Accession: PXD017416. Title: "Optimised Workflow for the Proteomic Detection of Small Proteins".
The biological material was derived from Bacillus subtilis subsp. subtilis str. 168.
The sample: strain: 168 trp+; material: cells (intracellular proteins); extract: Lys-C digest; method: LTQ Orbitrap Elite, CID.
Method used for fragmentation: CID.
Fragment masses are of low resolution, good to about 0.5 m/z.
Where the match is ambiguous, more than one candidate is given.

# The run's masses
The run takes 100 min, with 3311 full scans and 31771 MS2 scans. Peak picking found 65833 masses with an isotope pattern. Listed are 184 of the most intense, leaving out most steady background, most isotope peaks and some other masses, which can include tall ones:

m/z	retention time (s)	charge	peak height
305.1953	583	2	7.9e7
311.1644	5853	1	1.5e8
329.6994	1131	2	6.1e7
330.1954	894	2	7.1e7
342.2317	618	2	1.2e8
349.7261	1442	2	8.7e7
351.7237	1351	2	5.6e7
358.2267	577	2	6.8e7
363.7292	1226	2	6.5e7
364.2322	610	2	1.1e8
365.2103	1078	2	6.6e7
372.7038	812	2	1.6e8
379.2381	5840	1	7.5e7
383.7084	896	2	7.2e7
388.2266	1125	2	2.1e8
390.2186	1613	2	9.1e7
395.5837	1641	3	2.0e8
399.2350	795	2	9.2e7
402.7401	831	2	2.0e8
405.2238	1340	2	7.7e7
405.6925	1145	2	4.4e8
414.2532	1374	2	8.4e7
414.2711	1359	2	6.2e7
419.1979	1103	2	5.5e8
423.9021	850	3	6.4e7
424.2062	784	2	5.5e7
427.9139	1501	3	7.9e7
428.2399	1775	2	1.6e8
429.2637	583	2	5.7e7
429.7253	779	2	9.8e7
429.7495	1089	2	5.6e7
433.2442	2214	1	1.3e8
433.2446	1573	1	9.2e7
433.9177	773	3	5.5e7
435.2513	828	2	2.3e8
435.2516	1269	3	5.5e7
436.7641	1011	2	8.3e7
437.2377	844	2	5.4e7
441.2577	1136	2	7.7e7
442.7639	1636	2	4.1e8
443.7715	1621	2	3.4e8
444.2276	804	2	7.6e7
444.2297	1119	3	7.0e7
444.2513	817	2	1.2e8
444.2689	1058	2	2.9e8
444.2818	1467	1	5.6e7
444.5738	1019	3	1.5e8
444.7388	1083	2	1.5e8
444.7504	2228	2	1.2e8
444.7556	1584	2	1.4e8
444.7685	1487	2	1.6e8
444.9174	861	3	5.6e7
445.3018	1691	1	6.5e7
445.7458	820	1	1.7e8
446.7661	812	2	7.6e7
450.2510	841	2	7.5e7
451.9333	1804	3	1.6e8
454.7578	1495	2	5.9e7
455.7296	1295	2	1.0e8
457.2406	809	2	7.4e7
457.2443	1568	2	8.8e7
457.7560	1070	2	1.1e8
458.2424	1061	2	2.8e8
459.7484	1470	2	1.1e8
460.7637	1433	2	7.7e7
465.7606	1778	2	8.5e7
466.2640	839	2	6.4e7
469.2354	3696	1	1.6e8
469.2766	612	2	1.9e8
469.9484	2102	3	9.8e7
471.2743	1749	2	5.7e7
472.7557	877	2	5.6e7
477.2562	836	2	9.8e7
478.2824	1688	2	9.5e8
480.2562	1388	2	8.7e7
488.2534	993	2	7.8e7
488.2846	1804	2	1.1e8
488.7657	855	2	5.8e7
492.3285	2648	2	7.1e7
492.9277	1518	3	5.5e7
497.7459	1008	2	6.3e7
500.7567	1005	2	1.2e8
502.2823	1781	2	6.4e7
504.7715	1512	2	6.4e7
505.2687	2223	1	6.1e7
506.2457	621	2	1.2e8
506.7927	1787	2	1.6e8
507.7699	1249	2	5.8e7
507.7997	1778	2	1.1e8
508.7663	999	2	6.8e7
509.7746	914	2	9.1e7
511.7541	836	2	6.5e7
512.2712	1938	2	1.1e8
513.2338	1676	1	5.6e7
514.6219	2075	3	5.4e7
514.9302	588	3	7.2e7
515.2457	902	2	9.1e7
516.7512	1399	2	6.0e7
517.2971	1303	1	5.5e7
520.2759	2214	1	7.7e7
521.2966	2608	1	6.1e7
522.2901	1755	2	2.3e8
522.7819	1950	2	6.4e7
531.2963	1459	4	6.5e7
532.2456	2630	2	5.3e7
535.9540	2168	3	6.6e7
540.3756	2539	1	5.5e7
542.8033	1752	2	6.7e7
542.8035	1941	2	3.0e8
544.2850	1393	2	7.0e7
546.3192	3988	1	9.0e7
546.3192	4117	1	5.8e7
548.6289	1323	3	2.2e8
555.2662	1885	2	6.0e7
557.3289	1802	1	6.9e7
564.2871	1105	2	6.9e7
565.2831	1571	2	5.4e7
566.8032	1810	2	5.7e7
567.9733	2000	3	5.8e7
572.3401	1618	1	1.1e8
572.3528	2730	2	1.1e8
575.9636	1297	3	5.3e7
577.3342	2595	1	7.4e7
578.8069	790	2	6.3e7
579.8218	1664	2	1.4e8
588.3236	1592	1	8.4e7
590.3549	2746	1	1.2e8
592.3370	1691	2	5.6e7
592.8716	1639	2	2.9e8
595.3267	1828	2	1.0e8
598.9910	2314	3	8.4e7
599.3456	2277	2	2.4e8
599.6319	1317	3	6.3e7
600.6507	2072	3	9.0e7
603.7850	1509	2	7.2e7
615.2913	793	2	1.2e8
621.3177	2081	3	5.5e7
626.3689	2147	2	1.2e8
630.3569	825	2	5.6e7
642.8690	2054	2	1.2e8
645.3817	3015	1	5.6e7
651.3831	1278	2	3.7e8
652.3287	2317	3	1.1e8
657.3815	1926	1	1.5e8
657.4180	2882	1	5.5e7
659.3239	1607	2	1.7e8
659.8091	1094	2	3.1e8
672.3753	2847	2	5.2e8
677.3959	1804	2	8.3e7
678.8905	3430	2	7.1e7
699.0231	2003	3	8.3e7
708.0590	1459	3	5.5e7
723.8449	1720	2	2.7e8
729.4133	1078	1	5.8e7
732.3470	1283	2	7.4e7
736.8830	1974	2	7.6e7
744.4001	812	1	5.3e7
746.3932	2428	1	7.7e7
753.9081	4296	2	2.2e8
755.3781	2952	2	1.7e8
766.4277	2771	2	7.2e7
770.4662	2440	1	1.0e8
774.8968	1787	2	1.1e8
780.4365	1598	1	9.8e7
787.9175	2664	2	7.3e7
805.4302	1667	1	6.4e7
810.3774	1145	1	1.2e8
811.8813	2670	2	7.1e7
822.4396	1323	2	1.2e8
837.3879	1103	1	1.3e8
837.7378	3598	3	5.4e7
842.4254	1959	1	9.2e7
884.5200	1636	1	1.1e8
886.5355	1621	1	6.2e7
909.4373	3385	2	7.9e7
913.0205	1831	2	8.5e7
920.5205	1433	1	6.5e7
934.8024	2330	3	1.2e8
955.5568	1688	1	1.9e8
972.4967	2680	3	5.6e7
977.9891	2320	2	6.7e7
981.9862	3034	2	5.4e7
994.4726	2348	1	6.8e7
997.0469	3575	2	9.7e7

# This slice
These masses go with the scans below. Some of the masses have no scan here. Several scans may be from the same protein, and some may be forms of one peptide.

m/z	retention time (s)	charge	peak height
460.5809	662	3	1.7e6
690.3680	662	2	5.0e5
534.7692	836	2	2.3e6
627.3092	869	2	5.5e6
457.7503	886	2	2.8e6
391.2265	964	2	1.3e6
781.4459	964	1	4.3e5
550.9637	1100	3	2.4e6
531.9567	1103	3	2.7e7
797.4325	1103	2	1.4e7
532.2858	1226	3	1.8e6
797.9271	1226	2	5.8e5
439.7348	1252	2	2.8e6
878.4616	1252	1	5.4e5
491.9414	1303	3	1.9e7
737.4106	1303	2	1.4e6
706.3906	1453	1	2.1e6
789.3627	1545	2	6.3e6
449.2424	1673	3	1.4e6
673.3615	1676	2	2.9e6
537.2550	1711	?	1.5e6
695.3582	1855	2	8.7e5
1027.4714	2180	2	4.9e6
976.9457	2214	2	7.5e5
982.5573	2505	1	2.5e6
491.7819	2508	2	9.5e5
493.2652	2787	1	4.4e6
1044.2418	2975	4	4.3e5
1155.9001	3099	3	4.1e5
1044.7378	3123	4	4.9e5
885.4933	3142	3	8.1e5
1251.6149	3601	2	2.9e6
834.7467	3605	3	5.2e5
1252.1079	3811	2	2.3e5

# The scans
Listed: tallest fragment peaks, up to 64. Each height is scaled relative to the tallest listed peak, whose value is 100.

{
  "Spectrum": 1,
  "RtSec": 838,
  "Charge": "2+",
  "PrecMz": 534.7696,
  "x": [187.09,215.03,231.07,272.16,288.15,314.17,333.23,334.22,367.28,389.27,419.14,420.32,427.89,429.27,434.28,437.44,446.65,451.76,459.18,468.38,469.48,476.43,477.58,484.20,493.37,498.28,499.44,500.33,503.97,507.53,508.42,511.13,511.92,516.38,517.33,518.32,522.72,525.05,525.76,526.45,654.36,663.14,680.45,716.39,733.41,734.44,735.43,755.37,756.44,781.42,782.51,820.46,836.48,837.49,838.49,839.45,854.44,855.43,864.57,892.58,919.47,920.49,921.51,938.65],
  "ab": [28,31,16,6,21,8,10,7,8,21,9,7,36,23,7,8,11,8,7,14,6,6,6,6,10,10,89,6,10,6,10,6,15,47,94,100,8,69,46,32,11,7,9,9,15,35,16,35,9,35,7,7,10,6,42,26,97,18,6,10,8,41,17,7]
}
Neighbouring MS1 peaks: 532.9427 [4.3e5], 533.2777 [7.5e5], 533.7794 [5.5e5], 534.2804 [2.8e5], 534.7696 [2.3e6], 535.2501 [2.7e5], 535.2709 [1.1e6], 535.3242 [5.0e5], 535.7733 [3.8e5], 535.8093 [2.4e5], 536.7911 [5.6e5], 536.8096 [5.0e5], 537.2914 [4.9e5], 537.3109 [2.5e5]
Sequence: TLVTHQTGPD
ID confidence: secure, 99%
From: Succinate--CoA ligase [ADP-forming] subunit beta (sucC, P80886)
Ions assigned: 187.09 (a_2); 215.03 (b_2); 231.07 (y_2); 288.15 (y_3); 314.17 (b_3); 389.27 (y_4); 427.89 (y_8^2); 468.38 (b_9^2); 484.20 (y_9^2); 517.33 (y_5); 525.76 (precursor-18^2); 654.36 (y_6); 680.45 (b_6); 755.37 (y_7); 756.44 (y_7 13C); 781.42 (b_7); 782.51 (b_7 13C); 820.46 (b_8-18); 838.49 (b_8); 839.45 (b_8 13C); 854.44 (y_8); 855.43 (y_8 13C)

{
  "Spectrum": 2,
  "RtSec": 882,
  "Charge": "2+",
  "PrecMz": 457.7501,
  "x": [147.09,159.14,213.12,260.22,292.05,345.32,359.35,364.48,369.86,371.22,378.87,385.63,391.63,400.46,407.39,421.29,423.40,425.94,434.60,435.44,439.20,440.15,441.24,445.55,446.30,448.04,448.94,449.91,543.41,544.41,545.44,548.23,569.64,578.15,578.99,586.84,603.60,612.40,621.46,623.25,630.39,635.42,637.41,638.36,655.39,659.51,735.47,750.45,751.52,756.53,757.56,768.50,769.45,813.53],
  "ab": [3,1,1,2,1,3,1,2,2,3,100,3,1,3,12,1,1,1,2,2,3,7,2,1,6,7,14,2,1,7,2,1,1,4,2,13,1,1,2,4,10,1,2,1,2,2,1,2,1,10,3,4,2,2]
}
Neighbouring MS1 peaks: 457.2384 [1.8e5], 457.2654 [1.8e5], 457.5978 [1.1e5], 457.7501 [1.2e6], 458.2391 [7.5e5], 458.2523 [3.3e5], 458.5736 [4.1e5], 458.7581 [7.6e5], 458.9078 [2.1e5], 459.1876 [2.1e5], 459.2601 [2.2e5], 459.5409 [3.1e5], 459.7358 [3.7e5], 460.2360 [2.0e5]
Sequence: TGPDGQVIK
ID confidence: secure, 99%
From: Succinate--CoA ligase [ADP-forming] subunit beta (sucC, P80886)
Ions assigned: 147.09 (y_1); 369.86 (y_7-18^2); 371.22 (b_4); 378.87 (y_7^2); 407.39 (y_8^2); 448.94 (precursor-18^2); 544.41 (y_5); 545.44 (y_5 13C); 659.51 (y_6); 756.53 (y_7); 757.56 (y_7 13C); 768.50 (b_8); 769.45 (b_8 13C); 813.53 (y_8)

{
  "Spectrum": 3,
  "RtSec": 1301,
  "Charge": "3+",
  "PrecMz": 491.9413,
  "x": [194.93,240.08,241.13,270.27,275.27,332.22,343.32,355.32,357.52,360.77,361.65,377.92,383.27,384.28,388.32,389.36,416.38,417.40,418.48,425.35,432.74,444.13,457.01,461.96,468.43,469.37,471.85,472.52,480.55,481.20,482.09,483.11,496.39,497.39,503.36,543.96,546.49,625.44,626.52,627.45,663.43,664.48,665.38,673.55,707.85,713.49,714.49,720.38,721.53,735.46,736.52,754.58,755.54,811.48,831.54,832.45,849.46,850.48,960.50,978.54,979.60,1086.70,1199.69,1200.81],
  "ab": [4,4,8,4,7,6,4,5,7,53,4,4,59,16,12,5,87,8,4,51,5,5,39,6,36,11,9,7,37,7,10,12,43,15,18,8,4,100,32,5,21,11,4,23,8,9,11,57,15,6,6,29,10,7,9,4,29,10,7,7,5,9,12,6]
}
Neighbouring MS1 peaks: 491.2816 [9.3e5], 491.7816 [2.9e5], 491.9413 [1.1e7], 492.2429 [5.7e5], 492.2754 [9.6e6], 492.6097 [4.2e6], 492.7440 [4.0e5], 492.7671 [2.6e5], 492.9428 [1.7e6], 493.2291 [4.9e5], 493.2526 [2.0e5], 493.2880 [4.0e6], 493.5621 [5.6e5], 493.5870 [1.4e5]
Sequence: RLLIEEGC[Carbamidomethyl]DIKK
ID confidence: secure, 99%
From: Succinate--CoA ligase [ADP-forming] subunit beta (sucC, P80886)
Ions assigned: 194.93 (y_3^2); 270.27 (b_2); 275.27 (y_2); 332.22 (y_5^2); 355.32 (a_3); 360.77 (y_6^2); 377.92 (b_6^2); 383.27 (b_3); 384.28 (b_3 13C); 388.32 (y_3); 416.38 (y_7-18^2); 425.35 (y_7^2); 468.43 (a_4); 496.39 (b_4); 497.39 (b_4 13C); 503.36 (y_4); 543.96 (b_9^2); 546.49 (y_9^2); 625.44 (b_5); 626.52 (b_5 13C); 663.43 (y_5); 720.38 (y_6); 721.53 (y_6 13C); 736.52 (b_6-18); 754.58 (b_6); 755.54 (b_6 13C); 811.48 (b_7); 849.46 (y_7); 850.48 (y_7 13C); 960.50 (y_8-18); 978.54 (y_8); 1086.70 (b_9); 1199.69 (b_10); 1200.81 (b_10 13C)

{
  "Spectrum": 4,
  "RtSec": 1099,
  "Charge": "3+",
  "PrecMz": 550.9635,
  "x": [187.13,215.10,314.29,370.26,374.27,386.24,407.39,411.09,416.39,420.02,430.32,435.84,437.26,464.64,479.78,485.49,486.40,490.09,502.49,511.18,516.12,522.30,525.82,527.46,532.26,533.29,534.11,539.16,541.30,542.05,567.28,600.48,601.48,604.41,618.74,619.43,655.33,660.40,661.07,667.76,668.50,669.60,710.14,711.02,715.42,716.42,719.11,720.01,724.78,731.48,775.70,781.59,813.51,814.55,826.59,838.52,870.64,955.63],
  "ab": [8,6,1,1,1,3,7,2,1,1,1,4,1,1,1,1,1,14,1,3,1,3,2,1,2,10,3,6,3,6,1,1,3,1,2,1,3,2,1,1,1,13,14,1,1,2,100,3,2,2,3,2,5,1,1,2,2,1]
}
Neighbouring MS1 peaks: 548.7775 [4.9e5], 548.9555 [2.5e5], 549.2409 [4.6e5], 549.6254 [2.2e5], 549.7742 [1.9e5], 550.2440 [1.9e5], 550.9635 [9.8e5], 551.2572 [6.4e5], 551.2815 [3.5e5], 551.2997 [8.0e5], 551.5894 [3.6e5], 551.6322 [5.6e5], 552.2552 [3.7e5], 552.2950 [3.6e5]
Sequence: no reliable match

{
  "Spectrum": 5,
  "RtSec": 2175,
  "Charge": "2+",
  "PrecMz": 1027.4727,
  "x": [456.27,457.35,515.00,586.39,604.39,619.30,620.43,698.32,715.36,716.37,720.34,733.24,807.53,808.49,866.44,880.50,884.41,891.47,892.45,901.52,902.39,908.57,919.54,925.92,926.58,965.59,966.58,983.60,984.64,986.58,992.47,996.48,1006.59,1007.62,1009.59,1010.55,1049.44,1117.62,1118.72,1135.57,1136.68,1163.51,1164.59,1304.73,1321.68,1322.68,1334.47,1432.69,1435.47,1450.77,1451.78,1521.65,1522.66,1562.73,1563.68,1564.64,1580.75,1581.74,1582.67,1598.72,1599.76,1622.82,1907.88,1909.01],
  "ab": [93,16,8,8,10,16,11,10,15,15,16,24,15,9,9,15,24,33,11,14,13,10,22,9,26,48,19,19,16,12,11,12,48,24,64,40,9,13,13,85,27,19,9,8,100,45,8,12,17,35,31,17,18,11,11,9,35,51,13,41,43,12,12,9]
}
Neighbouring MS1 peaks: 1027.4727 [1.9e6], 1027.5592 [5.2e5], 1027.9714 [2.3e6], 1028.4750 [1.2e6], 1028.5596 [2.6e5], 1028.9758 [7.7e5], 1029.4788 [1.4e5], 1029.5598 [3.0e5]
Sequence: TSNETAEWEDGNTYPVIK
ID confidence: secure, 99%
From: Large ribosomal subunit protein bL31B (rpmE2, O34967)
Ions assigned: 456.27 (y_4); 457.35 (y_4 13C); 586.39 (b_6-18); 604.39 (b_6); 619.30 (y_5); 715.36 (b_7-18); 720.34 (y_6); 733.24 (b_7); 891.47 (y_8); 892.45 (y_8 13C); 901.52 (b_8-18); 919.54 (b_8); 1006.59 (y_9); 1007.62 (y_9 13C); 1117.62 (y_10-18); 1135.57 (y_10); 1136.68 (y_10 13C); 1163.51 (b_10); 1164.59 (b_10 13C); 1304.73 (y_11-17); 1321.68 (y_11); 1322.68 (y_11 13C); 1334.47 (b_12); 1432.69 (y_12-18); 1435.47 (b_13); 1450.77 (y_12); 1451.78 (y_12 13C); 1521.65 (y_13); 1522.66 (y_13 13C); 1580.75 (b_14-18); 1598.72 (b_14); 1599.76 (b_14 13C); 1622.82 (y_14); 1907.88 (b_17); 1909.01 (b_17 13C)

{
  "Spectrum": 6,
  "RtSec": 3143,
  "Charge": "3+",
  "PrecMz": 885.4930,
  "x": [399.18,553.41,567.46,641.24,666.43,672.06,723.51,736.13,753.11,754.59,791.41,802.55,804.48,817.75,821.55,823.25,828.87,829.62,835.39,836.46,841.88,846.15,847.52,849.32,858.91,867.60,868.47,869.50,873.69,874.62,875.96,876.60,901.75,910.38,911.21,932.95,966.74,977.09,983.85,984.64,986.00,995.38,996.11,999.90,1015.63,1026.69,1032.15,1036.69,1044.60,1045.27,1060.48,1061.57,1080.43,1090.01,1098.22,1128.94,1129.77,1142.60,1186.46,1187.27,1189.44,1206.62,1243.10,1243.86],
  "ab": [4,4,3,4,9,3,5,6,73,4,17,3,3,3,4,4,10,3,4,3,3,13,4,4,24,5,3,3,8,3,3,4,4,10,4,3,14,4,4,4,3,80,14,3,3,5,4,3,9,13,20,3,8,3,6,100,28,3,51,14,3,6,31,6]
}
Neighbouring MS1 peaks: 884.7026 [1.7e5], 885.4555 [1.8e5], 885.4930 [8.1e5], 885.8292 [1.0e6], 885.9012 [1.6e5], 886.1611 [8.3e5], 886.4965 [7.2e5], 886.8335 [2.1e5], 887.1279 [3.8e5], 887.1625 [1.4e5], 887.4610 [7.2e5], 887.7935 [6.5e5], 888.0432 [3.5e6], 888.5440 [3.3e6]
Sequence: AVIDPAVGLQGYQAREIAFAINIPK
ID confidence: secure, 99%
From: Succinate--CoA ligase [ADP-forming] subunit beta (sucC, P80886)
Ions assigned: 399.18 (b_4); 666.43 (b_7); 672.06 (y_12^2); 723.51 (b_8); 736.13 (y_13^2); 753.11 (y_21^3); 791.41 (y_22^3); 802.55 (y_7); 828.87 (y_23^3); 846.15 (y_15^2); 873.69 (y_8); 874.62 (y_8 13C); 910.38 (y_16^2); 966.74 (y_17^2); 995.38 (y_18^2); 1044.60 (y_19^2); 1128.94 (y_21^2); 1186.46 (y_22^2); 1243.10 (y_23^2)

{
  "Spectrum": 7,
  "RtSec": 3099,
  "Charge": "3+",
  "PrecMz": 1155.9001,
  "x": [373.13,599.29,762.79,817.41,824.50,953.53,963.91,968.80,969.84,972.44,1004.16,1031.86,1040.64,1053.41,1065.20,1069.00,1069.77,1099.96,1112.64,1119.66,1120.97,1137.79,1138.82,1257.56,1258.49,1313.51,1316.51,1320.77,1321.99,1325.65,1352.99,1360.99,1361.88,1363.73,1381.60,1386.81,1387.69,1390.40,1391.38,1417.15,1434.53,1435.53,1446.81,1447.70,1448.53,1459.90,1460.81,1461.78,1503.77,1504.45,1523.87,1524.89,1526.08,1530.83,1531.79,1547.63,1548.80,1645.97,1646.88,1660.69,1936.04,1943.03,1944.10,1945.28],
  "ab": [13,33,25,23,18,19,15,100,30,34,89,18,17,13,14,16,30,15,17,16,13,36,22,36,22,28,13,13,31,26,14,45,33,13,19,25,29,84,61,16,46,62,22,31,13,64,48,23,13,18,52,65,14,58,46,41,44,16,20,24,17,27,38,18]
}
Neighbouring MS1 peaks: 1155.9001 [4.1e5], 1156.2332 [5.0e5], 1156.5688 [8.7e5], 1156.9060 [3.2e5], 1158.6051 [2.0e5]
Sequence: IFAELLHEGTQFHPSLDAPSETVEAFPEPQ[Deamidated]K
ID confidence: favoured, 75%
Could also be: none of these, outside chance, 25%
From: Uncharacterized protein YqaP (yqaP, P45913), if the peptide is right
Ions assigned: 373.13 (y_3); 599.29 (y_5); 762.79 (b_13^2); 817.41 (y_7); 824.50 (b_7); 953.53 (b_8); 968.80 (b_17^2); 972.44 (y_18^2); 1004.16 (b_18^2); 1040.64 (y_19^2); 1257.56 (y_23^2); 1316.51 (b_24-18^2); 1321.99 (y_24^2); 1360.99 (b_25^2); 1386.81 (b_12); 1390.40 (y_25^2); 1434.53 (b_26^2); 1446.81 (y_26^2); 1459.90 (y_13); 1460.81 (y_13 13C); 1523.87 (b_13); 1530.83 (y_14); 1531.79 (y_14 13C); 1547.63 (b_28^2); 1645.97 (y_15); 1660.69 (b_30^2); 1936.04 (b_17); 1943.03 (y_18); 1944.10 (y_18 13C)

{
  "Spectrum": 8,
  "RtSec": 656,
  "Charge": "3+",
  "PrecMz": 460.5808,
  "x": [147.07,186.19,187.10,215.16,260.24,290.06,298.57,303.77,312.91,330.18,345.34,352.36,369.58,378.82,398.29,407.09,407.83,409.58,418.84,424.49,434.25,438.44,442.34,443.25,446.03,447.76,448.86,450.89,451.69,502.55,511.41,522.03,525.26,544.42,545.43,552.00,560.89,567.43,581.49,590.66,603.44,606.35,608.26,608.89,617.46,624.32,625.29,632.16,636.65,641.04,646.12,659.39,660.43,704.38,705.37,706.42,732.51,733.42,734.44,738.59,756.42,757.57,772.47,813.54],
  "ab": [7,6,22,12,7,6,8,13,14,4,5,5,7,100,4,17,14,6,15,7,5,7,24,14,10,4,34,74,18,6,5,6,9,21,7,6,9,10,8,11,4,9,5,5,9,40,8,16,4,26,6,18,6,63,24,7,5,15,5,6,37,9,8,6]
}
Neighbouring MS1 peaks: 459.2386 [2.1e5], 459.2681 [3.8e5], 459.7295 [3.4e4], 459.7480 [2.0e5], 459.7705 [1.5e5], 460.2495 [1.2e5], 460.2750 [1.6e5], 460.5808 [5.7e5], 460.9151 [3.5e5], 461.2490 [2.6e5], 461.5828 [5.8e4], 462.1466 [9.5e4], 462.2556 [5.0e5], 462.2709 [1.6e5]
Against scan 2, the neutral mass is about 465.23 Da heavier. Recurring here: that scan's y_1, y_5, y_6, y_7, y_7^2 and y_8.
Sequence: VTHQTGPDGQVIK
ID confidence: secure, 99%
From: Succinate--CoA ligase [ADP-forming] subunit beta (sucC, P80886)
Ions assigned: 147.07 (y_1); 260.24 (y_2); 303.77 (b_6-18^2); 312.91 (b_6^2); 330.18 (y_6^2); 378.82 (y_7^2); 418.84 (b_8^2); 448.86 (y_9-18^2); 511.41 (b_10^2); 522.03 (y_10^2); 544.42 (y_5); 545.43 (y_5 13C); 560.89 (b_11^2); 567.43 (b_5); 581.49 (y_11-18^2); 590.66 (y_11^2); 606.35 (b_6-18); 617.46 (b_12^2); 624.32 (b_6); 625.29 (b_6 13C); 641.04 (y_12^2); 659.39 (y_6); 660.43 (y_6 13C); 756.42 (y_7); 757.57 (y_7 13C); 813.54 (y_8)

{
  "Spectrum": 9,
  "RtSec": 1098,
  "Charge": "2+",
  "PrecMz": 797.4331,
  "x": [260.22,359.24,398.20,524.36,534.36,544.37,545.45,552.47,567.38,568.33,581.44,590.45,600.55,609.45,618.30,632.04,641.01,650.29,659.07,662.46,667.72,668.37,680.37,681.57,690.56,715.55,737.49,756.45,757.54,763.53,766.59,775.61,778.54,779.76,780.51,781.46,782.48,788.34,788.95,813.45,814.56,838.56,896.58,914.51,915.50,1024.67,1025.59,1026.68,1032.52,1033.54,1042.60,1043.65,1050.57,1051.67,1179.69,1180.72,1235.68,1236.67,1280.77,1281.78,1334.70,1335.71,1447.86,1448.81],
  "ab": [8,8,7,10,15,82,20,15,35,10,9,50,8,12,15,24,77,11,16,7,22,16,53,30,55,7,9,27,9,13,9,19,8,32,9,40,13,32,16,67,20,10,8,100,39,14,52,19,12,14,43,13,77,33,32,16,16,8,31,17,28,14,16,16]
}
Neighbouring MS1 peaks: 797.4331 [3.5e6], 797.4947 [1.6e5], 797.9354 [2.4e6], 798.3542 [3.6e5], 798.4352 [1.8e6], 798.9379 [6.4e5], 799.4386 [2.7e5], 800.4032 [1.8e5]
Relative to scan 8, this peptide measures about 214.13 Da heavier. Shared peaks include scan 8's y_2, y_5, y_7, y_8, y_11^2 and y_12^2. Shifted by that mass, divided by the ion's charge: that scan's b_5 to 781.46 (b_7 here), b_6 to 838.56 (b_8 here), b_10^2 to 618.30 (b_12^2 here).
Sequence: TLVTHQTGPDGQVIK
ID confidence: secure, 99%
From: Succinate--CoA ligase [ADP-forming] subunit beta (sucC, P80886)
Ions assigned: 260.22 (y_2); 359.24 (y_3); 524.36 (a_5); 534.36 (b_5-18); 544.37 (y_5); 545.45 (y_5 13C); 552.47 (b_5); 581.44 (y_11-18^2); 590.45 (y_11^2); 618.30 (b_12^2); 632.04 (y_12-18^2); 641.01 (y_12^2); 662.46 (b_6-18); 680.37 (b_6); 690.56 (y_13^2); 715.55 (b_14-18^2); 756.45 (y_7); 757.54 (y_7 13C); 763.53 (b_7-18); 781.46 (b_7); 782.48 (b_7 13C); 788.34 (precursor-18^2); 813.45 (y_8); 814.56 (y_8 13C); 838.56 (b_8); 896.58 (y_9-18); 914.51 (y_9); 915.50 (y_9 13C); 1025.59 (y_10-17); 1026.68 (y_10-17 13C); 1032.52 (b_10-18); 1033.54 (b_10-17); 1042.60 (y_10); 1043.65 (y_10 13C); 1050.57 (b_10); 1051.67 (b_10 13C); 1179.69 (y_11); 1180.72 (y_11 13C); 1235.68 (b_12); 1236.67 (b_12 13C); 1280.77 (y_12); 1281.78 (y_12 13C); 1334.70 (b_13); 1335.71 (b_13 13C); 1447.86 (b_14); 1448.81 (b_14 13C)

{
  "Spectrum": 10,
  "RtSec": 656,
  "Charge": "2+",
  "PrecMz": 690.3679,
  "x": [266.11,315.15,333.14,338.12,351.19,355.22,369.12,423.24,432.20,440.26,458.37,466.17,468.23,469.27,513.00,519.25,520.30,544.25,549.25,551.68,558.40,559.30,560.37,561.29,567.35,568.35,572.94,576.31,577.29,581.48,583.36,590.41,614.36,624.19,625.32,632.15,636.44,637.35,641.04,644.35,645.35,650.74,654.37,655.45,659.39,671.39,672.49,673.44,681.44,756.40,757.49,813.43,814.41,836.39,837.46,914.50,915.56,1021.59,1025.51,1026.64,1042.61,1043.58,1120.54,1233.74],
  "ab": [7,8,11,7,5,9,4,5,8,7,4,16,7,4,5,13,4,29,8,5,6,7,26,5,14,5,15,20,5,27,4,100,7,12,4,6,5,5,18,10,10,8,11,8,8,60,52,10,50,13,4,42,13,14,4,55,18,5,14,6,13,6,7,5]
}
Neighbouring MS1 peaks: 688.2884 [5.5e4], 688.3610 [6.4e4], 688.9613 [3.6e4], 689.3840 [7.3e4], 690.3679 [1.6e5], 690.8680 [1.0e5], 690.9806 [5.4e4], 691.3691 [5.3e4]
The same neutral mass as scan 8, in a different charge state and at about the same time. Shared peaks include scan 8's b_5, b_6, y_5, y_6, y_7, y_8, y_11^2 and y_12^2.
Sequence: VTHQTGPDGQVIK
ID confidence: secure, 99%
From: Succinate--CoA ligase [ADP-forming] subunit beta (sucC, P80886)
Ions assigned: 338.12 (b_3); 466.17 (b_4); 544.25 (y_5); 549.25 (b_5-18); 567.35 (b_5); 568.35 (b_5 13C); 581.48 (y_11-18^2); 590.41 (y_11^2); 624.19 (b_6); 625.32 (b_6 13C); 641.04 (y_12^2); 659.39 (y_6); 681.44 (precursor-18^2); 756.40 (y_7); 757.49 (y_7 13C); 813.43 (y_8); 814.41 (y_8 13C); 836.39 (b_8); 837.46 (b_8 13C); 914.50 (y_9); 915.56 (y_9 13C); 1021.59 (b_10); 1025.51 (y_10-17); 1026.64 (y_10-17 13C); 1042.61 (y_10); 1043.58 (y_10 13C); 1120.54 (b_11); 1233.74 (b_12)

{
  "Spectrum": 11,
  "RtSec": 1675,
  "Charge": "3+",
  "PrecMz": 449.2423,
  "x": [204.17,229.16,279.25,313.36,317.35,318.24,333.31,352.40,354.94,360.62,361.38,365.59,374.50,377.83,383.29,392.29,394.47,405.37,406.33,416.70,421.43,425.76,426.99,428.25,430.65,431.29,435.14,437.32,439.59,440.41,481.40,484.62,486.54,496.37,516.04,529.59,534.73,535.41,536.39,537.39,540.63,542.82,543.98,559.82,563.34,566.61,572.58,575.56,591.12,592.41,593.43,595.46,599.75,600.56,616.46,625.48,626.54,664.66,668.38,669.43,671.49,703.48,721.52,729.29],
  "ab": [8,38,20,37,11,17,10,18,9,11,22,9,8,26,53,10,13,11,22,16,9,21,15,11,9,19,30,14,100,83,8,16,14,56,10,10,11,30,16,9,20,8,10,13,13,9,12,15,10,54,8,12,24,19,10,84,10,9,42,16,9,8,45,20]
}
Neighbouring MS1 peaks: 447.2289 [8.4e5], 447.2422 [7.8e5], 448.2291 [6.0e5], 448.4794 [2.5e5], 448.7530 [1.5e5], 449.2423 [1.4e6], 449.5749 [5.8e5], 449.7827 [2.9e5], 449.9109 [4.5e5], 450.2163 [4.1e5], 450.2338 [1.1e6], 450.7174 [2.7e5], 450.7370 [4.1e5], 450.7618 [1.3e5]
Against scan 3, the neutral mass is about 128.10 Da lighter. The peaks in common include that scan's b_3, b_4, b_5, b_6^2 and b_9^2. Shifted by that mass, divided by the ion's charge: that scan's y_5 to 535.41 (y_4 here), y_6 to 592.41 (y_5 here), y_7 to 721.52 (y_6 here), y_7^2 to 361.38 (y_6^2 here).
Sequence: RLLIEEGC[Carbamidomethyl]DIK
ID confidence: secure, 99%
From: Succinate--CoA ligase [ADP-forming] subunit beta (sucC, P80886)
Ions assigned: 313.36 (b_5^2); 361.38 (y_6^2); 377.83 (b_6^2); 383.29 (b_3); 406.33 (b_7^2); 425.76 (y_7^2); 486.54 (b_8^2); 496.37 (b_4); 535.41 (y_4); 543.98 (b_9^2); 592.41 (y_5); 593.43 (y_5 13C); 595.46 (y_10^2); 625.48 (b_5); 626.54 (b_5 13C); 721.52 (y_6)

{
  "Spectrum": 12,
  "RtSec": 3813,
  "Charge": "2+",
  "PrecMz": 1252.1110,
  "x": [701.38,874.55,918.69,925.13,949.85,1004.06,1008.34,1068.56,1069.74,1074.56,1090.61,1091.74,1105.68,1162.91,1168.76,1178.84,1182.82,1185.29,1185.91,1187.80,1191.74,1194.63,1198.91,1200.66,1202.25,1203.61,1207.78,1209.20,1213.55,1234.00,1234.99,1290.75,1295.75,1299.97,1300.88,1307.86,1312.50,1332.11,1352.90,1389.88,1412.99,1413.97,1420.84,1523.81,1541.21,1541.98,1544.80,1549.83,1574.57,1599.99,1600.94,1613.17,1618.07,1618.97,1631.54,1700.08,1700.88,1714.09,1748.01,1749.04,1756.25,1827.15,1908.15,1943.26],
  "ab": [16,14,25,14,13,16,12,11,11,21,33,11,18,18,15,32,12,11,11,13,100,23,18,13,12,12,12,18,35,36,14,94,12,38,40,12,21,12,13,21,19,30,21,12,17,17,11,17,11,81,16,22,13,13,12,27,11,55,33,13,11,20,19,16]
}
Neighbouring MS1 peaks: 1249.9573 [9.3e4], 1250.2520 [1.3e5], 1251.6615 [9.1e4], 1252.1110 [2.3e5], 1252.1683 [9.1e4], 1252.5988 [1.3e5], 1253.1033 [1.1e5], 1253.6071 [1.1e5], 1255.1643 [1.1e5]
Sequence: DC[Carbamidomethyl]SIAEIN[Deamidated]PLVVTGDGNVMALDAK
ID confidence: outside chance, 20%
Could also be: DC[Carbamidomethyl]SIAEINPLVVTGDGNVMALDAK as its M+1 isotope, outside chance, 5%; none of these, favoured, 75%
From: Succinate--CoA ligase [ADP-forming] subunit beta (sucC, P80886), if the peptide is right
Ions assigned, assuming the first: 918.69 (y_9); 1090.61 (y_11); 1091.74 (y_11 13C); 1191.74 (y_12); 1194.63 (y_23^2); 1213.55 (b_11); 1290.75 (y_13); 1295.75 (b_12-17); 1389.88 (y_14); 1413.97 (b_13); 1599.99 (y_16); 1600.94 (y_16 13C)

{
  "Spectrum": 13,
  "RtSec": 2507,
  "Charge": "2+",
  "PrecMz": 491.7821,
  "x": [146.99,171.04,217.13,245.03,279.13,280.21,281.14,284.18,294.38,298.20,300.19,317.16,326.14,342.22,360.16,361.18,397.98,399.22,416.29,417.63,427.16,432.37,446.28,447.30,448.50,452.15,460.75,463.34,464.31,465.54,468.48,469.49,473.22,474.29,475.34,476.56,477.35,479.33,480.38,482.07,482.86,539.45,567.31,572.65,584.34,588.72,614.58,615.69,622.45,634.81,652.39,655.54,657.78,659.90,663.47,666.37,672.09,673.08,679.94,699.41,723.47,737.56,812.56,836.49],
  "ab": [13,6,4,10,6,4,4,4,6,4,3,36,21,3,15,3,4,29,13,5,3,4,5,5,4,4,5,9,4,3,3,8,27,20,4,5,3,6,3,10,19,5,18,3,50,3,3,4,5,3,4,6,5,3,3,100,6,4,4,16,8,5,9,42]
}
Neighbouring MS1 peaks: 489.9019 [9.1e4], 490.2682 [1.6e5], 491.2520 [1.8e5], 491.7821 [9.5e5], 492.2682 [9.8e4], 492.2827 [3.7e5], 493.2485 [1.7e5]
Against scan 6, the neutral mass is about 1671.91 Da lighter. Recurring here: that scan's b_4, b_7 and b_8.
Sequence: AVIDPAVGLQ
ID confidence: secure, 99%
From: Succinate--CoA ligase [ADP-forming] subunit beta (sucC, P80886)
Ions assigned: 146.99 (y_1); 171.04 (b_2); 284.18 (b_3); 300.19 (y_3-17); 317.16 (y_3); 399.22 (b_4); 416.29 (y_4); 482.86 (precursor-18^2); 567.31 (b_6); 584.34 (y_6); 666.37 (b_7); 699.41 (y_7); 723.47 (b_8); 812.56 (y_8); 836.49 (b_9)

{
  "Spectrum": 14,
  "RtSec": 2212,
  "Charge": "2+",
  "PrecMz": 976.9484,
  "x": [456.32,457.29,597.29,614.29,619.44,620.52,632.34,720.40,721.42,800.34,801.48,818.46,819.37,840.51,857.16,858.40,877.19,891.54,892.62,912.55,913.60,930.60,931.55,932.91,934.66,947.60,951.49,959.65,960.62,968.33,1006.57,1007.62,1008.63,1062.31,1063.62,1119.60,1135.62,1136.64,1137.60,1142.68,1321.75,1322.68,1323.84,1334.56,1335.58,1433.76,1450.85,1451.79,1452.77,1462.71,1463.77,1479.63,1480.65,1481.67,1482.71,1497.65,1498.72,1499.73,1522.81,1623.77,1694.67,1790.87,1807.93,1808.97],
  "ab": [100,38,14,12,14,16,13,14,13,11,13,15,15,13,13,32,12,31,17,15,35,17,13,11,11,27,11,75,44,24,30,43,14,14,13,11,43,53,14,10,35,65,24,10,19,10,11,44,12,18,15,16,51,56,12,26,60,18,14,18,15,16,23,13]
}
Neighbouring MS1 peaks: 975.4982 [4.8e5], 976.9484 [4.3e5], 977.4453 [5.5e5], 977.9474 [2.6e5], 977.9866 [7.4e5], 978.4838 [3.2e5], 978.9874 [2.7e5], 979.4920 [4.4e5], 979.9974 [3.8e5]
Against scan 5, the neutral mass is about 101.05 Da lighter. Recurring here: scan 5's y_4, y_5, y_6, y_8, y_9, y_10, y_11 and y_12. Moved by the same mass: that scan's b_7 to 632.34 (b_6 here), b_8 to 818.46 (b_7 here), b_10 to 1062.31 (b_9 here), b_13 to 1334.56 (b_12 here), b_14 to 1497.65 (b_13 here).
Sequence: SNETAEWEDGNTYPVIK
ID confidence: secure, 99%
From: Large ribosomal subunit protein bL31B (rpmE2, O34967)
Ions assigned: 456.32 (y_4); 457.29 (y_4 13C); 614.29 (b_6-18); 619.44 (y_5); 632.34 (b_6); 720.40 (y_6); 800.34 (b_7-18); 801.48 (b_7-17); 818.46 (b_7); 891.54 (y_8); 892.62 (y_8 13C); 968.33 (precursor-18^2); 1006.57 (y_9); 1062.31 (b_9); 1119.60 (b_10); 1135.62 (y_10); 1321.75 (y_11); 1334.56 (b_12); 1433.76 (y_12-17); 1450.85 (y_12); 1479.63 (b_13-18); 1480.65 (b_13-17); 1481.67 (b_13-17 13C); 1497.65 (b_13)

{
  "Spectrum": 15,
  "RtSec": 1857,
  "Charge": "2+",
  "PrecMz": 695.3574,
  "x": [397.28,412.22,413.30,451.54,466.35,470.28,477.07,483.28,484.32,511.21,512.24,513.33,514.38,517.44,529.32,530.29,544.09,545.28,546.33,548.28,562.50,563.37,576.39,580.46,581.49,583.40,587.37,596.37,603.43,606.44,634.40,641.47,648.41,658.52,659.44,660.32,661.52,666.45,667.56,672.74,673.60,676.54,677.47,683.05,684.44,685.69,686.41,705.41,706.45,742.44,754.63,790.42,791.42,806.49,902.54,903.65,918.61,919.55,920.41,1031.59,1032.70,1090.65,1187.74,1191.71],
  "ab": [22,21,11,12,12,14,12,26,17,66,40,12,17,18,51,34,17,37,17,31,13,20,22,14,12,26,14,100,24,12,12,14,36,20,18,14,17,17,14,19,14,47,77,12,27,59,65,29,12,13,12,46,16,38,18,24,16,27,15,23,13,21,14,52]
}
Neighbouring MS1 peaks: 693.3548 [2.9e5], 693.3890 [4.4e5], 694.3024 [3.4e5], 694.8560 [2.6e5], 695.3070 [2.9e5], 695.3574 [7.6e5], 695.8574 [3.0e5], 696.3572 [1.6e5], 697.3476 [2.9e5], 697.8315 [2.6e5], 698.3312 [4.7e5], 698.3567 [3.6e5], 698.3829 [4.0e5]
Sequence: VVTGDGNVMALDAK
ID confidence: outside chance, 35%
Could also be: none of these, favoured, 65%
From: Succinate--CoA ligase [ADP-forming] subunit beta (sucC, P80886), if the peptide is right
Ions assigned: 511.21 (b_6-18); 517.44 (y_5); 529.32 (b_6); 596.37 (y_12^2); 648.41 (y_6); 686.41 (precursor-18^2); 742.44 (b_8); 918.61 (y_9); 1090.65 (y_11); 1191.71 (y_12)

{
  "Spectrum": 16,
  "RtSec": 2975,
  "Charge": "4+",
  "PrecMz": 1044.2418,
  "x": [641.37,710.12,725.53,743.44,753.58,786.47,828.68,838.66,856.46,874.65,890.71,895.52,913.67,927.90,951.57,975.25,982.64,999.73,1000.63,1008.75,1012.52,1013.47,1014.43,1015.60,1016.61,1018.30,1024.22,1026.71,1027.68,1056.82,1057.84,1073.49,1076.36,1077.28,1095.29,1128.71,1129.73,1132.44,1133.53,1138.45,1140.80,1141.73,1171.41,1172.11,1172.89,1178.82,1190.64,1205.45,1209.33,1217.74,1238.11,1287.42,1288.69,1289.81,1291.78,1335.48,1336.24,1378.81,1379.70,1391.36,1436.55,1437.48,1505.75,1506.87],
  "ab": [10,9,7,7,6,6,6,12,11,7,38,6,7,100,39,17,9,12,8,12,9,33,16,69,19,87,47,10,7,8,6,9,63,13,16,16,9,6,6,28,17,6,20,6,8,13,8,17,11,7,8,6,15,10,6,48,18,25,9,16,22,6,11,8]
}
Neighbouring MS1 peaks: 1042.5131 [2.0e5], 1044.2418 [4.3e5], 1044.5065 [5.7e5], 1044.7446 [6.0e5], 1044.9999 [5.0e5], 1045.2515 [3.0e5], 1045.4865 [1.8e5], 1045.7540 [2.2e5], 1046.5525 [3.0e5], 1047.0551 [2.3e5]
Sequence: ARNGEIPFFTGIDSPYEEPEAPELVLDSGQHDREAC[Carbamidomethyl]K
ID confidence: probable, 90%
From: Probable adenylyl-sulfate kinase (cysC, O34577)
Ions assigned: 641.37 (b_6); 710.12 (b_13^2); 753.58 (b_14^2); 890.71 (y_23^3); 927.90 (y_16^2); 1012.52 (b_18^2); 1076.36 (y_19^2); 1140.80 (y_20^2); 1171.41 (b_32^3); 1178.82 (y_31^3); 1190.64 (b_11); 1205.45 (y_21^2); 1335.48 (y_23^2); 1378.81 (y_24^2); 1436.55 (y_25^2 or b_26^2); 1505.75 (b_14); 1506.87 (b_14 13C)

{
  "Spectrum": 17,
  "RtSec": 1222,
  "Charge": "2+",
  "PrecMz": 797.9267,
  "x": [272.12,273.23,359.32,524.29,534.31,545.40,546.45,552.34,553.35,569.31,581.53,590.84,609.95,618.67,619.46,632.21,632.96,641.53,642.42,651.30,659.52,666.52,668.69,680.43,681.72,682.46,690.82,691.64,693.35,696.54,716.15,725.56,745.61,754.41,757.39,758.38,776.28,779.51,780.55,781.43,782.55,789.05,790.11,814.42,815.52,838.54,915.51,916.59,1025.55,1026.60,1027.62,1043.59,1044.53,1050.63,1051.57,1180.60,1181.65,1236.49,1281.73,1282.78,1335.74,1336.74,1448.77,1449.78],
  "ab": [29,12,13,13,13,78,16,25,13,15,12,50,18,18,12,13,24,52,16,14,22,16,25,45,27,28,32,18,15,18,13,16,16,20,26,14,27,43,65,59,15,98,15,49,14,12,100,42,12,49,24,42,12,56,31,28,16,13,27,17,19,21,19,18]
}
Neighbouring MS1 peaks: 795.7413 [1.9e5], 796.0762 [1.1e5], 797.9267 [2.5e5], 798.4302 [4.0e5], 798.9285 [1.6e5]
Relative to scan 9, the neutral mass is about 0.99 Da heavier. The peaks in common include that scan's b_5, b_6, b_8, b_10, y_3, y_11^2 and y_13^2.
Sequence: TLVTHQTGPDGQ[Deamidated]VIK
ID confidence: secure, 98%
From: Succinate--CoA ligase [ADP-forming] subunit beta (sucC, P80886)
Ions assigned: 359.32 (y_3); 524.29 (a_5); 534.31 (b_5-18); 545.40 (y_5); 546.45 (y_5 13C); 552.34 (b_5); 590.84 (y_11^2); 641.53 (y_12^2); 680.43 (b_6); 690.82 (y_13^2); 757.39 (y_7); 758.38 (y_7 13C); 789.05 (precursor-18^2); 814.42 (y_8); 815.52 (y_8 13C); 838.54 (b_8); 915.51 (y_9); 916.59 (y_9 13C); 1025.55 (y_10-18); 1043.59 (y_10); 1044.53 (y_10 13C); 1050.63 (b_10); 1051.57 (b_10 13C); 1180.60 (y_11); 1181.65 (y_11 13C); 1236.49 (b_12); 1281.73 (y_12); 1282.78 (y_12 13C); 1335.74 (b_13); 1448.77 (b_14); 1449.78 (b_14 13C)

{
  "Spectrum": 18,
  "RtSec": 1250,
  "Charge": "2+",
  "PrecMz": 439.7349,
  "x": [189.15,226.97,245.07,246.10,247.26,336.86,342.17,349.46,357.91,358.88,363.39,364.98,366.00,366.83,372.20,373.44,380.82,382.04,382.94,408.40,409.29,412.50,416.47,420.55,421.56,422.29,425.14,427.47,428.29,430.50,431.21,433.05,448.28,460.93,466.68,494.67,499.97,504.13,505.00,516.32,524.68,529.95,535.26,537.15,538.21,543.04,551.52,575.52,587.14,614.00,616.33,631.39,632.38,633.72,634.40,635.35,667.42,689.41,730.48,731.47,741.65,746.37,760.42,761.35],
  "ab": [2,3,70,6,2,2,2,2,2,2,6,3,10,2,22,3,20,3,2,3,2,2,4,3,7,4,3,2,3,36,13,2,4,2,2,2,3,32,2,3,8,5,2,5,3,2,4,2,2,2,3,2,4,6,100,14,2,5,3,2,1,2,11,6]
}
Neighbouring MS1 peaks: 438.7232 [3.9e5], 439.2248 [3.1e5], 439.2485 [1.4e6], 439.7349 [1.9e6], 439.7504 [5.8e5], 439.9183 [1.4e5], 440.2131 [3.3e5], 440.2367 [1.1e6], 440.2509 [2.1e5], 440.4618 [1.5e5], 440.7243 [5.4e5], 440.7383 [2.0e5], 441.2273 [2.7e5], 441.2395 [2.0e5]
Sequence: KYGVSVPE
ID confidence: secure, 98%
From: Succinate--CoA ligase [ADP-forming] subunit beta (sucC, P80886)
Ions assigned: 245.07 (y_2); 430.50 (precursor-18^2); 448.28 (b_4); 535.26 (b_5); 616.33 (b_6-18); 634.40 (b_6); 635.35 (b_6 13C)

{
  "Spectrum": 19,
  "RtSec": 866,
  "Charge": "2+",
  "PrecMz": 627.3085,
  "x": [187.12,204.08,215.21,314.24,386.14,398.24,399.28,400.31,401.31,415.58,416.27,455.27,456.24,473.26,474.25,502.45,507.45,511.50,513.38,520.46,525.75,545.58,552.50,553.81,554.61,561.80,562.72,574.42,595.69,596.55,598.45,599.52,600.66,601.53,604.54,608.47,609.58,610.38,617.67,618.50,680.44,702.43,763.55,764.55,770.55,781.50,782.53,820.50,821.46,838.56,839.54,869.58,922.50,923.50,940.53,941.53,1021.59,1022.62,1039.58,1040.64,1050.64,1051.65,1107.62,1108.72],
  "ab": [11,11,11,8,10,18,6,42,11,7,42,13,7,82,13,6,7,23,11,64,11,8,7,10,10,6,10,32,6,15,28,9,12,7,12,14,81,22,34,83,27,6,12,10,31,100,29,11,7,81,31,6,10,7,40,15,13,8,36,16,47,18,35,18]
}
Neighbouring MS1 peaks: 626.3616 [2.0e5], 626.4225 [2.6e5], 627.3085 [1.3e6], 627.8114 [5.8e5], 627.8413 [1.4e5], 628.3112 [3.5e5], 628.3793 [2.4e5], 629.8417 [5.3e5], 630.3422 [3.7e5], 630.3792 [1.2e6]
Compared with scan 1, this peptide measures about 185.08 Da heavier. The peaks in common include that scan's b_2, b_3, b_6, b_7 and b_8. Moved by the same mass: that scan's y_2 to 416.27 (y_4 here), y_3 to 473.26 (y_5 here), y_4 to 574.42 (y_6 here), y_5 to 702.43 (y_7 here), y_7 to 940.53 (y_9 here).
Sequence: TLVTHQTGPDGQ
ID confidence: secure, 99%
From: Succinate--CoA ligase [ADP-forming] subunit beta (sucC, P80886)
Ions assigned: 187.12 (y_2-17 or a_2); 204.08 (y_2); 215.21 (b_2); 314.24 (b_3); 398.24 (y_4-18); 416.27 (y_4); 455.27 (y_5-18); 473.26 (y_5); 474.25 (y_5 13C); 511.50 (y_10-18^2); 520.46 (y_10^2); 552.50 (b_5); 554.61 (b_11^2); 574.42 (y_6); 618.50 (precursor-18^2); 680.44 (b_6); 702.43 (y_7); 763.55 (b_7-18); 781.50 (b_7); 782.53 (b_7 13C); 820.50 (b_8-18); 838.56 (b_8); 922.50 (y_9-18); 940.53 (y_9); 941.53 (y_9 13C); 1021.59 (y_10-18); 1022.62 (y_10-18 13C); 1039.58 (y_10); 1040.64 (y_10 13C); 1050.64 (b_10); 1051.65 (b_10 13C); 1107.62 (b_11); 1108.72 (b_11 13C)

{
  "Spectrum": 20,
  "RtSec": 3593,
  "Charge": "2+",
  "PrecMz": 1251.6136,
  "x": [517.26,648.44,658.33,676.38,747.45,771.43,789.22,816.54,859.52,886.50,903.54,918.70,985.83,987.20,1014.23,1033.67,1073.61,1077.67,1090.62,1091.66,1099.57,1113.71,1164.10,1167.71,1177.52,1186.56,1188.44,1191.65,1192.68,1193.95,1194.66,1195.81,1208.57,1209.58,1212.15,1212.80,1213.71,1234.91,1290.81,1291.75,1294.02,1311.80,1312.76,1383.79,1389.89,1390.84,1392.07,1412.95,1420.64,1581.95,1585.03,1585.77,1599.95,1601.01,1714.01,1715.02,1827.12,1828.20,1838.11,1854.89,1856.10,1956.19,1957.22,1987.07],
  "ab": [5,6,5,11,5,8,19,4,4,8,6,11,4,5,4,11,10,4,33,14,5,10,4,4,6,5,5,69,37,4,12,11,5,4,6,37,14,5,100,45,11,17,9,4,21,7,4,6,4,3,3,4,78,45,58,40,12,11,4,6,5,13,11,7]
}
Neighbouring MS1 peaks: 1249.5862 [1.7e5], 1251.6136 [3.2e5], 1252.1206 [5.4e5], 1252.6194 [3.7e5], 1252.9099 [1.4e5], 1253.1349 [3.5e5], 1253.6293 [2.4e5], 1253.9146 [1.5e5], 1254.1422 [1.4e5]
Sequence: DC[Carbamidomethyl]SIAEINPLVVTGDGNVMALDAK
ID confidence: secure, 99%
From: Succinate--CoA ligase [ADP-forming] subunit beta (sucC, P80886)
Ions assigned: 658.33 (b_6-18); 676.38 (b_6); 747.45 (y_7); 771.43 (b_7-18); 886.50 (b_8-17); 903.54 (b_8); 918.70 (y_9); 1014.23 (y_20^2); 1033.67 (y_10); 1073.61 (y_11-17); 1090.62 (y_11); 1091.66 (y_11 13C); 1113.71 (b_10); 1191.65 (y_12); 1192.68 (y_12 13C); 1194.66 (b_11-18); 1212.80 (b_11); 1213.71 (b_11 13C); 1290.81 (y_13); 1291.75 (y_13 13C); 1311.80 (b_12); 1312.76 (b_12 13C); 1389.89 (y_14); 1390.84 (y_14 13C); 1412.95 (b_13); 1581.95 (y_16-18); 1585.03 (b_15); 1599.95 (y_16); 1601.01 (y_16 13C); 1714.01 (y_17); 1715.02 (y_17 13C); 1827.12 (y_18); 1828.20 (y_18 13C); 1838.11 (b_18-17); 1854.89 (b_18); 1956.19 (y_19); 1957.22 (y_19 13C)

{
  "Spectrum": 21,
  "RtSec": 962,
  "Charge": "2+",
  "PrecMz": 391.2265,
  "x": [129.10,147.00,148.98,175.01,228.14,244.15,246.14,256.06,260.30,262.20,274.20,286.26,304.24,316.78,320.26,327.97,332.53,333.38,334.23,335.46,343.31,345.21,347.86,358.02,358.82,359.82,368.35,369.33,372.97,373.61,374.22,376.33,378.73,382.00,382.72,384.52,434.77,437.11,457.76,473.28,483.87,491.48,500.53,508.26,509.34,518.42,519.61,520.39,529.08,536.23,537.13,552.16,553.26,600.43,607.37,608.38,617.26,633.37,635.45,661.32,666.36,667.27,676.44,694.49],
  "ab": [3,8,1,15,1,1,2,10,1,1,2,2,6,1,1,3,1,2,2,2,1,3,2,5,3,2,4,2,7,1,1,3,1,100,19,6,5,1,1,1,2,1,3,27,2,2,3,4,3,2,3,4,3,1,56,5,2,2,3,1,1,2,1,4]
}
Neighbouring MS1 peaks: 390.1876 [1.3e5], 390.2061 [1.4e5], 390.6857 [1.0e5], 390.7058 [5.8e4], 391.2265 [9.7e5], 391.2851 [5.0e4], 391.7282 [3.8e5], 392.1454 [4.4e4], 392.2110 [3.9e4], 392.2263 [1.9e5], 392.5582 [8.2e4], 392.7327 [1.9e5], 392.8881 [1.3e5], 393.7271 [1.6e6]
Sequence: SSVYVVK
ID confidence: secure, 99%
From: Succinate--CoA ligase [ADP-forming] subunit beta (sucC, P80886)
Ions assigned: 129.10 (y_1-18); 175.01 (b_2); 256.06 (b_3-18); 274.20 (b_3); 345.21 (y_3); 382.00 (precursor-18^2); 508.26 (y_4); 509.34 (y_4 13C); 607.37 (y_5); 608.38 (y_5 13C); 635.45 (b_6); 694.49 (y_6)

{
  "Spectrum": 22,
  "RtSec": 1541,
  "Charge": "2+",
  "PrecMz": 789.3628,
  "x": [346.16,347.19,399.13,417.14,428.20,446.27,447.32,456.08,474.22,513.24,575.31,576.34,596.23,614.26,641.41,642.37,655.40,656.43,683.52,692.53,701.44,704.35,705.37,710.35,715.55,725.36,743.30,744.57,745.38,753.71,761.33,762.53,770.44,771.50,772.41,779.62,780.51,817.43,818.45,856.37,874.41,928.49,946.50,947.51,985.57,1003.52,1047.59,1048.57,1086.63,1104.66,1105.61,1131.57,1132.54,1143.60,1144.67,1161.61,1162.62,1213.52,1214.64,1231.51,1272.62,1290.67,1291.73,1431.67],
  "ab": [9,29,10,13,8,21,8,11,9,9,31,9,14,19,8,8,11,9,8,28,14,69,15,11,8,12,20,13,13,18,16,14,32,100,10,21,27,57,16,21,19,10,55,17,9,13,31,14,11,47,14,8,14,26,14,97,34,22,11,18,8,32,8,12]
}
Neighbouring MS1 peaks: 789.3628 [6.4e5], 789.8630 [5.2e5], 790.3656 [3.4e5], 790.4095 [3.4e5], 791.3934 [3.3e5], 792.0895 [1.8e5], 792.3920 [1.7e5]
Sequence: ASEEGGTEIEEVAEK
ID confidence: secure, 99%
From: Succinate--CoA ligase [ADP-forming] subunit beta (sucC, P80886)
Ions assigned: 347.19 (y_3); 399.13 (b_4-18); 417.14 (b_4); 446.27 (y_4); 447.32 (y_4 13C); 474.22 (b_5); 513.24 (b_6-18); 575.31 (y_5); 576.34 (y_5 13C); 614.26 (b_7-18); 704.35 (y_6); 705.37 (y_6 13C); 710.35 (y_13^2); 743.30 (b_8-18); 761.33 (b_8); 780.51 (precursor-18^2); 817.43 (y_7); 818.45 (y_7 13C); 856.37 (b_9-18); 874.41 (b_9); 928.49 (y_8-18); 946.50 (y_8); 947.51 (y_8 13C); 1003.52 (b_10); 1047.59 (y_9); 1048.57 (y_9 13C); 1104.66 (y_10); 1105.61 (y_10 13C); 1132.54 (b_11); 1143.60 (y_11-18); 1144.67 (y_11-18 13C); 1161.61 (y_11); 1162.62 (y_11 13C); 1213.52 (b_12-18); 1214.64 (b_12-18 13C); 1231.51 (b_12); 1272.62 (y_12-18); 1290.67 (y_12); 1291.73 (y_12 13C); 1431.67 (b_14)

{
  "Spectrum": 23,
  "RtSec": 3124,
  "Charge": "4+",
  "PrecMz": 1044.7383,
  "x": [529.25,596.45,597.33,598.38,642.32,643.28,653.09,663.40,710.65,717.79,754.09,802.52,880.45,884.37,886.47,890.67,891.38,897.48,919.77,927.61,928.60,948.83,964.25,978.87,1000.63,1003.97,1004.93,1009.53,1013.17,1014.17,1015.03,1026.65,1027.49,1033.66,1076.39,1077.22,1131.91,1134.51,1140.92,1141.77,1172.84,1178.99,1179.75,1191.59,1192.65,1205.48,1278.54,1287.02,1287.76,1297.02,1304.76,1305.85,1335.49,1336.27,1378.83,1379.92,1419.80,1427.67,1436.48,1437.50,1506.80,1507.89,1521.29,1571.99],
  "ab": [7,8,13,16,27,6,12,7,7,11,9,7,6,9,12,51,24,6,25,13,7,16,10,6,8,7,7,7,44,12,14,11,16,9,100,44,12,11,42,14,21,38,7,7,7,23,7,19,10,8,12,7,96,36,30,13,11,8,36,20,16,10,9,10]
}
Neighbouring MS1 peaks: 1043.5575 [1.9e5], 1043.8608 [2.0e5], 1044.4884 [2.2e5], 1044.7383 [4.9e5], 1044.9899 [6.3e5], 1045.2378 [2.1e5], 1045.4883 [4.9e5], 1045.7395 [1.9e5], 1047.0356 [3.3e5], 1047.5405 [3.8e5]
Sequence: ARN[Deamidated]GEIPFFTGIDSPYEEPEAPELVLDSGQHDREAC[Carbamidomethyl]K as its M+1 isotope
ID confidence: favoured, 65%
Could also be: ARN[Deamidated]GEIPFFTGIDSPYEEPEAPELVLDSGQ[Deamidated]HDREAC[Carbamidomethyl]K, outside chance, 15%; none of these, outside chance, 20%
From: Probable adenylyl-sulfate kinase (cysC, O34577)
Ions assigned, assuming the first: 529.25 (b_5); 596.45 (b_11^2); 642.32 (b_6); 643.28 (b_6 13C); 653.09 (b_12^2); 663.40 (y_5); 710.65 (b_13^2); 717.79 (y_19^3); 754.09 (b_14^2); 802.52 (b_15^2); 886.47 (b_8); 890.67 (y_23^3); 897.48 (y_7-18); 919.77 (y_24^3); 927.61 (y_16^2); 948.83 (b_17^2); 1003.97 (b_18-18^2); 1013.17 (b_18^2); 1027.49 (y_18^2); 1033.66 (b_9); 1076.39 (y_19^2); 1134.51 (b_10); 1140.92 (y_20^2); 1178.99 (y_31^3); 1191.59 (b_11); 1205.48 (y_21^2); 1287.02 (y_22^2); 1287.76 (b_12-17); 1304.76 (b_12); 1305.85 (b_12 13C); 1335.49 (y_23^2); 1378.83 (y_24^2); 1419.80 (b_13); 1436.48 (y_25^2); 1506.80 (b_14); 1507.89 (b_14 13C); 1521.29 (y_27^2); 1571.99 (y_28^2)

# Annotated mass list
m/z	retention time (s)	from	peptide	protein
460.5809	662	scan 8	VTHQTGPDGQVIK	sucC
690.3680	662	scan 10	VTHQTGPDGQVIK	sucC
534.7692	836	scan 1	TLVTHQTGPD	sucC
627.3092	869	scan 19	TLVTHQTGPDGQ	sucC
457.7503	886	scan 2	TGPDGQVIK	sucC
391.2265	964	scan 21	SSVYVVK	sucC
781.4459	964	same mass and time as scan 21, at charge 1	SSVYVVK	sucC
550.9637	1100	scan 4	not assigned	-
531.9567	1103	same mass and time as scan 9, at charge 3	TLVTHQTGPDGQVIK	sucC
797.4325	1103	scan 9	TLVTHQTGPDGQVIK	sucC
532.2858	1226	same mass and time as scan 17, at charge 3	TLVTHQTGPDGQ[Deamidated]VIK	sucC
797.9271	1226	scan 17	TLVTHQTGPDGQ[Deamidated]VIK	sucC
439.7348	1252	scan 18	KYGVSVPE	sucC
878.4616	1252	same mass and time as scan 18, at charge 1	KYGVSVPE	sucC
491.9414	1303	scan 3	RLLIEEGC[Carbamidomethyl]DIKK	sucC
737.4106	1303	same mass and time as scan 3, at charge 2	RLLIEEGC[Carbamidomethyl]DIKK	sucC
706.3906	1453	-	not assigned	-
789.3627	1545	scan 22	ASEEGGTEIEEVAEK	sucC
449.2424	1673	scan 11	RLLIEEGC[Carbamidomethyl]DIK	sucC
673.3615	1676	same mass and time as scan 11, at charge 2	RLLIEEGC[Carbamidomethyl]DIK	sucC
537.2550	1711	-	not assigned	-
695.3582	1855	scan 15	VVTGDGNVMALDAK (only a guess)	sucC, if the peptide is right
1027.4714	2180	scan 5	TSNETAEWEDGNTYPVIK	rpmE2
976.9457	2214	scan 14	SNETAEWEDGNTYPVIK	rpmE2
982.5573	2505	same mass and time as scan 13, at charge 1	AVIDPAVGLQ	sucC
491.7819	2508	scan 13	AVIDPAVGLQ	sucC
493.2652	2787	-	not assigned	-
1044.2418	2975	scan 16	ARNGEIPFFTGIDSPYEEPEAPELVLDSGQHDREAC[Carbamidomethyl]K	cysC
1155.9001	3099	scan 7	IFAELLHEGTQFHPSLDAPSETVEAFPEPQ[Deamidated]K (uncertain)	yqaP, if the peptide is right
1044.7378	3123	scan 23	ARN[Deamidated]GEIPFFTGIDSPYEEPEAPELVLDSGQHDREAC[Carbamidomethyl]K as its M+1 isotope (uncertain)	cysC
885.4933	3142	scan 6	AVIDPAVGLQGYQAREIAFAINIPK	sucC
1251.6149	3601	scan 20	DC[Carbamidomethyl]SIAEINPLVVTGDGNVMALDAK	sucC
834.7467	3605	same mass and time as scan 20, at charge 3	DC[Carbamidomethyl]SIAEINPLVVTGDGNVMALDAK	sucC
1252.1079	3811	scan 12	DC[Carbamidomethyl]SIAEIN[Deamidated]PLVVTGDGNVMALDAK (only a guess)	sucC, if the peptide is right

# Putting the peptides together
- Scans 1, 2, 3, 6, 8, 9, 10, 11, 13, 17, 18, 19, 20, 21 and 22: 13 peptides of Succinate--CoA ligase [ADP-forming] subunit beta (sucC, P80886). These scans cover residues 14-21, 40-46, 80-106, 125-139, 147-171 and 192-215 of its 385 residues. Scans 12 and 15 may belong here too.
- Scans 5 and 14: 2 peptides of Large ribosomal subunit protein bL31B (rpmE2, O34967). These scans cover residues 30-47 of its 82 residues.